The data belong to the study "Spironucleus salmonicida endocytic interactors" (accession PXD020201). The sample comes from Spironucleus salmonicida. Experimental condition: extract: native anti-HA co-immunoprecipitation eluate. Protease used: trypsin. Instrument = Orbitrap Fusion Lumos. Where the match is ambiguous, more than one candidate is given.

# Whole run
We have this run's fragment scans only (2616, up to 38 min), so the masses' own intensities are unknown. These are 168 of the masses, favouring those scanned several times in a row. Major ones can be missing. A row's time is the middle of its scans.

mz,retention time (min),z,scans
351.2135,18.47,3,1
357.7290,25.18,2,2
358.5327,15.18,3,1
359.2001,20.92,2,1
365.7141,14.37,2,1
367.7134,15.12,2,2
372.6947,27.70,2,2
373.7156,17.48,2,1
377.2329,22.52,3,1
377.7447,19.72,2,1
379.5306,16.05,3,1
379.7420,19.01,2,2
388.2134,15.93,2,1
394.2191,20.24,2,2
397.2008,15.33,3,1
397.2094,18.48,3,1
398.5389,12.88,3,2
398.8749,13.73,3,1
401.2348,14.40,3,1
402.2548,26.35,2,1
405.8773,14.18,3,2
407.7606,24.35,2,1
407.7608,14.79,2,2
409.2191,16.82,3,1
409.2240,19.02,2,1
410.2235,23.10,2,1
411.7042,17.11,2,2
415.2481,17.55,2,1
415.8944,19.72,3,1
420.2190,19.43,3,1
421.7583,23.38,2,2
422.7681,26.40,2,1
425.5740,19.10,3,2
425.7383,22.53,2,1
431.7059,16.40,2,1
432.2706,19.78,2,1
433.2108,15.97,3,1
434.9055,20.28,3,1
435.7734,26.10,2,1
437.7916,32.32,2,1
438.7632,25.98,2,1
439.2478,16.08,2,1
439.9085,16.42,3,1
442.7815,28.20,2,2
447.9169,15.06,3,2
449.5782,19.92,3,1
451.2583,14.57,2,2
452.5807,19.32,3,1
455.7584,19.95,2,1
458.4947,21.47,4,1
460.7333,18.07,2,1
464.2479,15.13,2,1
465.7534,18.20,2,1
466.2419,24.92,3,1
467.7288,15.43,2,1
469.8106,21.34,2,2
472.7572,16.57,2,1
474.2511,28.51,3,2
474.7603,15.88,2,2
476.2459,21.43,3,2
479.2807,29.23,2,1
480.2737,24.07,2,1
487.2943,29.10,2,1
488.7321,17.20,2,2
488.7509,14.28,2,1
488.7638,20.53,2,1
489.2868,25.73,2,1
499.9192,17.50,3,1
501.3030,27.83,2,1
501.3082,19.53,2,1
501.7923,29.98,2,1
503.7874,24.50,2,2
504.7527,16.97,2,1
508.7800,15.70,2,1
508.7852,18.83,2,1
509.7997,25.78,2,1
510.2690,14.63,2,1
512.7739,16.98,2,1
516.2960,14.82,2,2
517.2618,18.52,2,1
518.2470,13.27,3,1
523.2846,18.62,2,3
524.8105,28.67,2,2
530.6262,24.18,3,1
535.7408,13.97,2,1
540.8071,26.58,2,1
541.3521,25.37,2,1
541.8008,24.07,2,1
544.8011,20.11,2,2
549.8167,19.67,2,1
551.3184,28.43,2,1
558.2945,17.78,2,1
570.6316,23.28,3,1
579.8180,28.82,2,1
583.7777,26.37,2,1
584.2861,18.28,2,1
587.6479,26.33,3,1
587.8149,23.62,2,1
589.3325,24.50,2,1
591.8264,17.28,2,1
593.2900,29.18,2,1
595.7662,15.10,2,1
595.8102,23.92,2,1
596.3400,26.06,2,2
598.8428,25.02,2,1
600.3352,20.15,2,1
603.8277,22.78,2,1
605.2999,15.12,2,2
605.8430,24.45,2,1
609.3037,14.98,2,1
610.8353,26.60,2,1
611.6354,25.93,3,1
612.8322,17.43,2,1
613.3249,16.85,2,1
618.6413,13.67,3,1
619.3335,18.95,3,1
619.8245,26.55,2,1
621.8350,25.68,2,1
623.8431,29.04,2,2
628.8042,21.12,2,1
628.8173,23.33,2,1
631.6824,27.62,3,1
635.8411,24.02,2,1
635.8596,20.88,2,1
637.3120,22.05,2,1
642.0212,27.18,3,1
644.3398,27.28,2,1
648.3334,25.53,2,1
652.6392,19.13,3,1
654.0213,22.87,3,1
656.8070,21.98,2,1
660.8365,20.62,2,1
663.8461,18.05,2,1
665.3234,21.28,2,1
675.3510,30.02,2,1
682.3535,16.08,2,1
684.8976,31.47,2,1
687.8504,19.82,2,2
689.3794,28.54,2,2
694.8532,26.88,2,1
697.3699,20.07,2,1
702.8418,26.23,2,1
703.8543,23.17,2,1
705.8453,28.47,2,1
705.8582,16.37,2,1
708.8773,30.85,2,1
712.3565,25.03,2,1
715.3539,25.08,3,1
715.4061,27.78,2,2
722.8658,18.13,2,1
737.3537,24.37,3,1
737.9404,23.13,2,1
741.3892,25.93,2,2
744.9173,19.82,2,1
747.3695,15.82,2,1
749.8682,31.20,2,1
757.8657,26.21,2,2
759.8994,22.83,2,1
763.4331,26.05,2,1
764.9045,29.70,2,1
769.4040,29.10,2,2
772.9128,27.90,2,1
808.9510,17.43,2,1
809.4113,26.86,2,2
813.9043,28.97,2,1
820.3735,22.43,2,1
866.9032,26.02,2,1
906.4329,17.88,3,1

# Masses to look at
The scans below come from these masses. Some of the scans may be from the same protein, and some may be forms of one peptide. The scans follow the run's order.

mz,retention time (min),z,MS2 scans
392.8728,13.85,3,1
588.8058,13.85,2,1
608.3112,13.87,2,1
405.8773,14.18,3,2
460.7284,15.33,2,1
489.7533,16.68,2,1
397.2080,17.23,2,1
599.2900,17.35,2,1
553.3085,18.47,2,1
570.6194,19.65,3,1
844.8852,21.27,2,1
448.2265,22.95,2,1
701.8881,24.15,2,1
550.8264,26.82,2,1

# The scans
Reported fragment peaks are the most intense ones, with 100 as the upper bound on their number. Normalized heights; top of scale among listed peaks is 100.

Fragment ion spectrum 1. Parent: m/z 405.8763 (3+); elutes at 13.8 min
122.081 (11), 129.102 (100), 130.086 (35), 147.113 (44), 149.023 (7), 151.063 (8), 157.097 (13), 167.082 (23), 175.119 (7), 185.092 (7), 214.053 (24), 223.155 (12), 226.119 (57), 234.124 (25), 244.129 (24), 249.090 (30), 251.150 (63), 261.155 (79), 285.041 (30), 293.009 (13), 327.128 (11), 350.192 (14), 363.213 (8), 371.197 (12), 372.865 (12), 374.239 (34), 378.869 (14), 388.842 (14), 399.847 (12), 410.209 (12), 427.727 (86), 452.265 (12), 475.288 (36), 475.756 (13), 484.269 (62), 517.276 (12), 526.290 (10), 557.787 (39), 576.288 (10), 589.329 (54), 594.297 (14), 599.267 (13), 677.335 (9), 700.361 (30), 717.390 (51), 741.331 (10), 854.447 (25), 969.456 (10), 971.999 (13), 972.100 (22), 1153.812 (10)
Proposed peptides:
  TM(+15.99)LHQNTLNK | firm, 99%
Protein: Uncharacterized protein (SS50377_16046, V6LHU7)
What each peak is: y(1)+ 147.11, y(2)+ 261.16, y(3)+ 374.24, y(4)+ 475.29, y(5)+ 589.33, y(6)+ 717.39, y(7)+ 854.45, y(7)++ 427.73, y(8)++ 484.27, y(9)++ 557.79, b(2)+ 249.09, b(6)+ 741.33, y(1)-H2O+ 129.10, y(1)-NH3+ 130.09, y(2)-NH3+ 244.13, y(6)-NH3+ 700.36, y(6)-H2O++ 350.19, y(8)-NH3++ 475.76, b(2)-CH4SO+ 185.09, b(6)-CH4SO+ 677.34, internal LH-CO 223.16, internal LH 251.15

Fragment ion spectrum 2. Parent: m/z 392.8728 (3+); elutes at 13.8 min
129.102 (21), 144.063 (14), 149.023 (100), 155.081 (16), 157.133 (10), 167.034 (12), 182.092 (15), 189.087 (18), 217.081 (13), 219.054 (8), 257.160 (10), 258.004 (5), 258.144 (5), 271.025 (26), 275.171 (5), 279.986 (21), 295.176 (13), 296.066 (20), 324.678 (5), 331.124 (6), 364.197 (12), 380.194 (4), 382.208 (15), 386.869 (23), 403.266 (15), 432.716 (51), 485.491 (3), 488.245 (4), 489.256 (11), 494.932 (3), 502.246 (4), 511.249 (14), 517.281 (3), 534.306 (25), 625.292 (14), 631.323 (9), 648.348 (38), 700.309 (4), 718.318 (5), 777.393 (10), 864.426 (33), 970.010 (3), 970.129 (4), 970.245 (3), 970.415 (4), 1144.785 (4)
Proposed peptides:
  QAISENMKQK | firm, 99%
Protein: Uncharacterized protein (SS50377_16046, V6LHU7)
What each peak is: y(2)+ 275.17, y(3)+ 403.27, y(4)+ 534.31, y(5)+ 648.35, y(5)++ 324.68, y(6)+ 777.39, y(7)+ 864.43, y(7)++ 432.72, y(8)++ 489.26, y(1)-H2O+ 129.10, y(2)-H2O+ 257.16, y(2)-NH3+ 258.14, y(4)-NH3+ 517.28, y(5)-NH3+ 631.32, y(6)-H2O++ 380.19, b(2)-H2O+ 182.09, b(3)-H2O+ 295.18, b(4)-H2O+ 382.21, b(5)-H2O+ 511.25, b(6)-H2O+ 625.29, p-H2O+++ 386.87, internal SE-CO 189.09, internal SE 217.08, internal SEN 331.12, internal NMKQ 502.25

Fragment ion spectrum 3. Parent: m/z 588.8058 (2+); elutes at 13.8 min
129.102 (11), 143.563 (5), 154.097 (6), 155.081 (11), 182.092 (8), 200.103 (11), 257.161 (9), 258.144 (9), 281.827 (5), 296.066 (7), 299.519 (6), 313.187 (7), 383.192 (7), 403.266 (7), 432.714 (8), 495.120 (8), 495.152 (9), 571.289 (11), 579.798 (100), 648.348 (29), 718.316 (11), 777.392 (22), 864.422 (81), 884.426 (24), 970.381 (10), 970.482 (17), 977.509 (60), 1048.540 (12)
The same neutral mass as scan 2, at another charge and at about the same time. Shared peaks include scan 2's y(3)+, y(5)+, y(6)+, y(7)+ and y(7)++.
Proposed peptides:
  QAISENMKQK | firm, 99%
Protein: Uncharacterized protein (SS50377_16046, V6LHU7)
What each peak is: y(3)+ 403.27, y(5)+ 648.35, y(6)+ 777.39, y(7)+ 864.42, y(7)++ 432.71, y(8)+ 977.51, y(9)+ 1048.54, b(2)+ 200.10, b(3)+ 313.19, y(1)-H2O+ 129.10, y(2)-H2O+ 257.16, y(2)-NH3+ 258.14, b(2)-H2O+ 182.09, b(4)-NH3+ 383.19, b(8)-H2O+ 884.43, p-H2O++ 579.80

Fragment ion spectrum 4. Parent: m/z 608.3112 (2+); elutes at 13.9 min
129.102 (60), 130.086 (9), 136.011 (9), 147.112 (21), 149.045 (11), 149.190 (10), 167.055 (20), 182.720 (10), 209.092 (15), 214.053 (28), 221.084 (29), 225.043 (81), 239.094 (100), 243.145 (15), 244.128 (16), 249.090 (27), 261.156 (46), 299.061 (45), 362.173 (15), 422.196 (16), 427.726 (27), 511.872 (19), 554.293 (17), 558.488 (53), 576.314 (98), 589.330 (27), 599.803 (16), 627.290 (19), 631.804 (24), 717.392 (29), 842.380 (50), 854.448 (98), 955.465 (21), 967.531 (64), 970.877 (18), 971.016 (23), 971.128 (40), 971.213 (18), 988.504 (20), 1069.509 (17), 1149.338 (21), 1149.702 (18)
The same neutral mass as scan 1, at another charge and at about the same time. The peaks in common include that scan's b(2)+, y(1)+, y(2)+, y(5)+, y(6)+, y(7)+ and y(7)++.
Proposed peptides:
  TM(+15.99)LHQNTLNK | firm, 99%
Protein: Uncharacterized protein (SS50377_16046, V6LHU7)
What each peak is: y(1)+ 147.11, y(2)+ 261.16, y(5)+ 589.33, y(6)+ 717.39, y(7)+ 854.45, y(7)++ 427.73, y(8)+ 967.53, b(2)+ 249.09, b(3)+ 362.17, b(5)+ 627.29, b(7)+ 842.38, b(8)+ 955.47, b(9)+ 1069.51, y(1)-H2O+ 129.10, y(1)-NH3+ 130.09, y(2)-H2O+ 243.15, y(2)-NH3+ 244.13, p-CH4SO++ 576.31, p-NH3++ 599.80

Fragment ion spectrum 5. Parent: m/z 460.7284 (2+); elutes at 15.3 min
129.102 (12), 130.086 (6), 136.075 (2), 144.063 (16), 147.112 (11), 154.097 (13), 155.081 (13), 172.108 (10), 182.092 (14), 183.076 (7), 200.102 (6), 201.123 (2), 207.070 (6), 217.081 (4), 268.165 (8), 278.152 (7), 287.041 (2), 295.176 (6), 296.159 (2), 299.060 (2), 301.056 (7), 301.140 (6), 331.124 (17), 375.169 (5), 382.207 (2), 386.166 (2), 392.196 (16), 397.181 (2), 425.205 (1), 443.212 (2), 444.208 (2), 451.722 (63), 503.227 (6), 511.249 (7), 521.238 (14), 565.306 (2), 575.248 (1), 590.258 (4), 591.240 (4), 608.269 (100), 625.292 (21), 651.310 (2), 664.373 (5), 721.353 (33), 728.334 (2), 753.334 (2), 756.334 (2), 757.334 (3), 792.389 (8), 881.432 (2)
Compared with scan 2, the neutral mass is about 256.15 Da lighter. Moved by the same mass: scan 2's y(3)+ to 147.11 (y(1)+ here), y(4)+ to 278.15 (y(2)+ here), y(5)+ to 392.20 (y(3)+ here), y(6)+ to 521.24 (y(4)+ here), y(7)+ to 608.27 (y(5)+ here).
Proposed peptides:
  QAISENMK | firm, 99%
Protein: Uncharacterized protein (SS50377_16046, V6LHU7)
What each peak is: y(1)+ 147.11, y(2)+ 278.15, y(3)+ 392.20, y(4)+ 521.24, y(5)+ 608.27, y(6)+ 721.35, y(7)+ 792.39, b(2)+ 200.10, y(1)-H2O+ 129.10, y(1)-NH3+ 130.09, y(3)-NH3+ 375.17, y(4)-H2O+ 503.23, y(5)-H2O+ 590.26, y(5)-NH3+ 591.24, b(2)-H2O+ 182.09, b(2)-NH3+ 183.08, b(3)-H2O+ 295.18, b(3)-NH3+ 296.16, b(4)-H2O+ 382.21, b(5)-H2O+ 511.25, b(6)-H2O+ 625.29, b(7)-H2O+ 756.33, a(2)+ 172.11, p-H2O++ 451.72, internal IS 201.12, internal SE 217.08, internal SEN 331.12, internal ISEN 444.21

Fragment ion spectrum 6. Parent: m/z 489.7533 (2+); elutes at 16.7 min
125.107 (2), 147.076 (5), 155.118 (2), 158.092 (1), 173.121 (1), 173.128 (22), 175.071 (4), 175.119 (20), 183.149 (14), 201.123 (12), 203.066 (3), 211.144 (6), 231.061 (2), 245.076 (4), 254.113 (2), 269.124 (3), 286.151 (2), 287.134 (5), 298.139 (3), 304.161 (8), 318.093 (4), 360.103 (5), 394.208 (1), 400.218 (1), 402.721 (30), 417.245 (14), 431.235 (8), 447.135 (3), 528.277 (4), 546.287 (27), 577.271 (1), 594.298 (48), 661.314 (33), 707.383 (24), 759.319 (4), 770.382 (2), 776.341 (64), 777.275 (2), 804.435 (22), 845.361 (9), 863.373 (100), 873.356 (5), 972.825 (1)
Proposed peptides:
  SSPLYQQR | firm, 99%
Protein: Uncharacterized protein (SS50377_16046, V6LHU7)
What each peak is: y(1)+ 175.12, y(3)+ 431.24, y(4)+ 594.30, y(5)+ 707.38, y(6)+ 804.44, y(6)++ 402.72, b(2)+ 175.07, y(1)-NH3+ 158.09, y(2)-NH3+ 286.15, y(4)-NH3+ 577.27, y(6)-NH3++ 394.21, b(3)-H2O+ 254.11, a(2)+ 147.08
Further peaks fit a co-eluting peptide: LSDDEIER (2+), giving b(2)+ 201.12, y(2)+ 304.16, y(3)+ 417.25, y(4)+ 546.29, y(5)+ 661.31, y(6)+ 776.34, y(7)+ 863.37

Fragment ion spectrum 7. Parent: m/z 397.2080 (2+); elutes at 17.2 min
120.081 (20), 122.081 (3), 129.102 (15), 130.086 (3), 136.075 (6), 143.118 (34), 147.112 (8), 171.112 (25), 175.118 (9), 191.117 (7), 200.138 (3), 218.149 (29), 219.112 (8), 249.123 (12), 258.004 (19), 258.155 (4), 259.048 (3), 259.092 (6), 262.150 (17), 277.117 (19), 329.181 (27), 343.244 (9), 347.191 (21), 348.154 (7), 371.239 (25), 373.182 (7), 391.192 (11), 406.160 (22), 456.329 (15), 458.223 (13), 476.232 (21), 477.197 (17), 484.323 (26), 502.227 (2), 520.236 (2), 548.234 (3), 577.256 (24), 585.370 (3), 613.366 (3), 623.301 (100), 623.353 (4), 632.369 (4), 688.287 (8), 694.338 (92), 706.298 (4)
Proposed peptides:
  VAFEEAK | firm, 98%
Protein: Uncharacterized protein (SS50377_16046, V6LHU7)
What each peak is: y(1)+ 147.11, y(2)+ 218.15, y(3)+ 347.19, y(4)+ 476.23, y(5)+ 623.30, y(6)+ 694.34, b(2)+ 171.11, y(1)-H2O+ 129.10, y(1)-NH3+ 130.09, y(2)-H2O+ 200.14, y(3)-H2O+ 329.18, y(4)-H2O+ 458.22, a(2)+ 143.12, internal AF-CO 191.12, internal AF 219.11, internal FE-CO 249.12, internal EE 259.09, internal FE 277.12, internal AFE 348.15, internal FEE 406.16, internal AFEE 477.20, Imm-F 120.08

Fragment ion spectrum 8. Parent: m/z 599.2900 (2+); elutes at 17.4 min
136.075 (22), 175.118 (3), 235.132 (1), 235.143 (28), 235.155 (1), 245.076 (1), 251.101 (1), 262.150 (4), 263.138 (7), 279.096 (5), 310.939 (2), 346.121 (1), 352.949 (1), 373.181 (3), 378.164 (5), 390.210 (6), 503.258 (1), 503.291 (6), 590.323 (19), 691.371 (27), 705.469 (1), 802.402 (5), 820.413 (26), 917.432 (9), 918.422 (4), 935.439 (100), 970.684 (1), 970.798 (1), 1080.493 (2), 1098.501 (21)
Proposed peptides:
  VYDETSLQSR | firm, 99%
Protein: Uncharacterized protein (SS50377_16046, V6LHU7)
What each peak is: y(1)+ 175.12, y(2)+ 262.15, y(3)+ 390.21, y(4)+ 503.29, y(5)+ 590.32, y(6)+ 691.37, y(7)+ 820.41, y(8)+ 935.44, y(9)+ 1098.50, b(2)+ 263.14, b(3)+ 378.16, y(3)-NH3+ 373.18, y(7)-H2O+ 802.40, y(8)-H2O+ 917.43, y(9)-H2O+ 1080.49, b(8)-H2O+ 918.42, a(2)+ 235.14, internal DE 245.08, internal YD-CO 251.10, internal YD 279.10, internal DET 346.12, Imm-Y 136.08

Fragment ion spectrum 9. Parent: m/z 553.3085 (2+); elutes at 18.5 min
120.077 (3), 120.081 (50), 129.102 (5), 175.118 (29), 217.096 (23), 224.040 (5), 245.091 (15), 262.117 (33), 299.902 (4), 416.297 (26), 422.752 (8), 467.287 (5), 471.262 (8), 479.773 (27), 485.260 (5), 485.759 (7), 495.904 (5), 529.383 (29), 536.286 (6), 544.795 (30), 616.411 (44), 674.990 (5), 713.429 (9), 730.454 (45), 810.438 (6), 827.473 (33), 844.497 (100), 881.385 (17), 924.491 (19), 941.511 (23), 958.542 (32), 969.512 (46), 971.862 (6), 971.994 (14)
Proposed peptides:
  FNNNSLLKR | firm, 99%
Protein: Uncharacterized protein (SS50377_16046, V6LHU7)
What each peak is: y(1)+ 175.12, y(3)+ 416.30, y(4)+ 529.38, y(5)+ 616.41, y(6)+ 730.45, y(7)+ 844.50, y(7)++ 422.75, y(8)+ 958.54, y(8)++ 479.77, b(2)+ 262.12, y(6)-NH3+ 713.43, y(7)-NH3+ 827.47, y(8)-NH3+ 941.51, y(8)-NH3++ 471.26, b(2)-NH3+ 245.09, p-NH3++ 544.80, Imm-F 120.08

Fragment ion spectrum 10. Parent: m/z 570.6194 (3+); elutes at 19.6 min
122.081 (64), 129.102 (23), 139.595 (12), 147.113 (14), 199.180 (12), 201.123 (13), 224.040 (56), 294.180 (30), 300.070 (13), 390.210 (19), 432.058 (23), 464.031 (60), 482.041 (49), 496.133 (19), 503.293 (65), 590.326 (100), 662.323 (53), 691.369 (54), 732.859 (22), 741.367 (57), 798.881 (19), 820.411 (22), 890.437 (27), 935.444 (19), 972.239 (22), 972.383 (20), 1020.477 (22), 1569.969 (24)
Compared with scan 8, this peptide measures about 512.27 Da heavier. The peaks in common include that scan's y(3)+, y(4)+, y(5)+, y(6)+, y(7)+ and y(8)+. Moved by the same mass: that scan's b(3)+ to 890.44 (b(7)+ here).
Proposed peptides:
  LDQRVYDETSLQSR | firm, 99%
Protein: Uncharacterized protein (SS50377_16046, V6LHU7)
What each peak is: y(3)+ 390.21, y(4)+ 503.29, y(5)+ 590.33, y(6)+ 691.37, y(7)+ 820.41, y(8)+ 935.44, y(12)++ 741.37, y(13)++ 798.88, b(7)+ 890.44, y(12)-NH3++ 732.86, a(2)+ 201.12

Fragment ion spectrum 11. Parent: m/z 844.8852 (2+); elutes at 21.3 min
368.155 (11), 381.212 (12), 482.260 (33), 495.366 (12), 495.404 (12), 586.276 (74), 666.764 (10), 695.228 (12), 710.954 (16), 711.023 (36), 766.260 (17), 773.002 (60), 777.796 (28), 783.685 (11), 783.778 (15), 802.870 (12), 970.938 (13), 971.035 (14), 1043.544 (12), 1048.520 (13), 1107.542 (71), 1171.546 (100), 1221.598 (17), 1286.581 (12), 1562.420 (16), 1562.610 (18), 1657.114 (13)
Proposed peptides:
  STSQNPM(+15.99)NM(+15.99)ALTSFK | tentative, 60%
Protein: Uncharacterized protein (SS50377_16046, V6LHU7), if the peptide is right
What each peak is: y(3)+ 381.21, y(4)+ 482.26, y(10)+ 1171.55, y(10)++ 586.28, y(11)-CH4SO+ 1221.60

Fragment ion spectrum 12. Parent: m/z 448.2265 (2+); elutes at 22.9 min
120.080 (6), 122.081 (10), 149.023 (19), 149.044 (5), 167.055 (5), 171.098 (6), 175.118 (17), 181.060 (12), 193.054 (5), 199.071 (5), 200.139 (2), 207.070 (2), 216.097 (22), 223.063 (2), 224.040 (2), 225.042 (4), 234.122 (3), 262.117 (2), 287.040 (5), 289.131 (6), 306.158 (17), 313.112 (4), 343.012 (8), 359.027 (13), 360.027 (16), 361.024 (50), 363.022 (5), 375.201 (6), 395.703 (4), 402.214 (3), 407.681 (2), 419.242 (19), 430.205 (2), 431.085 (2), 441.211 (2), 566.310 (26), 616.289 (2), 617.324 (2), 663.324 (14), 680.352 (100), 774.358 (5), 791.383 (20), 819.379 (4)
Proposed peptides:
  SQNFLMR | firm, 99%
Protein: Uncharacterized protein (SS50377_16046, V6LHU7)
What each peak is: y(1)+ 175.12, y(2)+ 306.16, y(3)+ 419.24, y(4)+ 566.31, y(5)+ 680.35, b(2)+ 216.10, y(2)-NH3+ 289.13, y(3)-NH3+ 402.21, y(5)-NH3+ 663.32, y(6)-NH3+ 791.38, b(2)-NH3+ 199.07, b(3)-NH3+ 313.11, internal NF-CO 234.12, internal NF 262.12, internal NFL 375.20, Imm-F 120.08

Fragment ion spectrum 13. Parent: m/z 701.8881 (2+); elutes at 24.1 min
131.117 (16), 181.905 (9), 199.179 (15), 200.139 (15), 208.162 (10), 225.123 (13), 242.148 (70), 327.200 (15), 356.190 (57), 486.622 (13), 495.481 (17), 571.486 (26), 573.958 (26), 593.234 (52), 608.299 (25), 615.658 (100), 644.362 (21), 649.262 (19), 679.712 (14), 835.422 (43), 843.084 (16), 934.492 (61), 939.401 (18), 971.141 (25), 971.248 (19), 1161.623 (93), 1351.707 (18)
Proposed peptides:
  LQNIVVQGQFEK | good, 90%
Protein: Uncharacterized protein (SS50377_16046, V6LHU7)
What each peak is: y(5)+ 608.30, y(7)+ 835.42, y(8)+ 934.49, y(10)+ 1161.62, b(2)+ 242.15, b(3)+ 356.19, b(2)-NH3+ 225.12, internal NIV 327.20

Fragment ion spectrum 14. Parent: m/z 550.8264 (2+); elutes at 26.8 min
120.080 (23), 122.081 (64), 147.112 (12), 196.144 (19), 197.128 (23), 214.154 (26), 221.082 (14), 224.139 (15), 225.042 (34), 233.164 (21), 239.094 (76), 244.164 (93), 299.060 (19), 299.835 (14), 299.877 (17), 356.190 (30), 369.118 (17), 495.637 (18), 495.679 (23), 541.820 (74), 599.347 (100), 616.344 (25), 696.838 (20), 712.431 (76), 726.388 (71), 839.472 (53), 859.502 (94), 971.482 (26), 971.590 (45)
Proposed peptides:
  QIFINQLPK | firm, 99%
Protein: AMP-dependent synthetase/ligase domain-containing protein (SS50377_15589, V6LIZ6)
What each peak is: y(1)+ 147.11, y(2)+ 244.16, y(5)+ 599.35, y(6)+ 712.43, y(7)+ 859.50, b(5)+ 616.34, b(2)-H2O+ 224.14, b(6)-H2O+ 726.39, b(7)-H2O+ 839.47, a(2)+ 214.15, p-H2O++ 541.82, internal INQ 356.19, Imm-F 120.08

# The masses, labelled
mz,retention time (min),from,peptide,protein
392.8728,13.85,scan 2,QAISENMKQK,Uncharacterized protein (V6LHU7)
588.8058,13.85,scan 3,QAISENMKQK,Uncharacterized protein (V6LHU7)
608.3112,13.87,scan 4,TM(+15.99)LHQNTLNK,Uncharacterized protein (V6LHU7)
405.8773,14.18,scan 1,TM(+15.99)LHQNTLNK,Uncharacterized protein (V6LHU7)
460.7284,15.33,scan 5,QAISENMK,Uncharacterized protein (V6LHU7)
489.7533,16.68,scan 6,SSPLYQQR,Uncharacterized protein (V6LHU7)
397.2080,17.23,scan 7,VAFEEAK,Uncharacterized protein (V6LHU7)
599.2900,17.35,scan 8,VYDETSLQSR,Uncharacterized protein (V6LHU7)
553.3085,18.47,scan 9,FNNNSLLKR,Uncharacterized protein (V6LHU7)
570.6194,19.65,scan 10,LDQRVYDETSLQSR,Uncharacterized protein (V6LHU7)
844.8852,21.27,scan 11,STSQNPM(+15.99)NM(+15.99)ALTSFK (uncertain),"Uncharacterized protein (V6LHU7), if the peptide is right"
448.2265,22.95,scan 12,SQNFLMR,Uncharacterized protein (V6LHU7)
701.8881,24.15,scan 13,LQNIVVQGQFEK,Uncharacterized protein (V6LHU7)
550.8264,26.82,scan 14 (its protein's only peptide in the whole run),QIFINQLPK,AMP-dependent synthetase/ligase domain-containing protein (V6LIZ6) (rests on one peptide)

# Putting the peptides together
- Scans 1, 2, 3, 4, 5, 6, 7, 8, 9, 10, 12 and 13: 10 peptides of Uncharacterized protein (SS50377_16046, V6LHU7). These scans cover residues 10-27, 64-77, 221-237, 303-311, 486-492 and 562-573 of its 718 residues. Scan 11 may belong here too.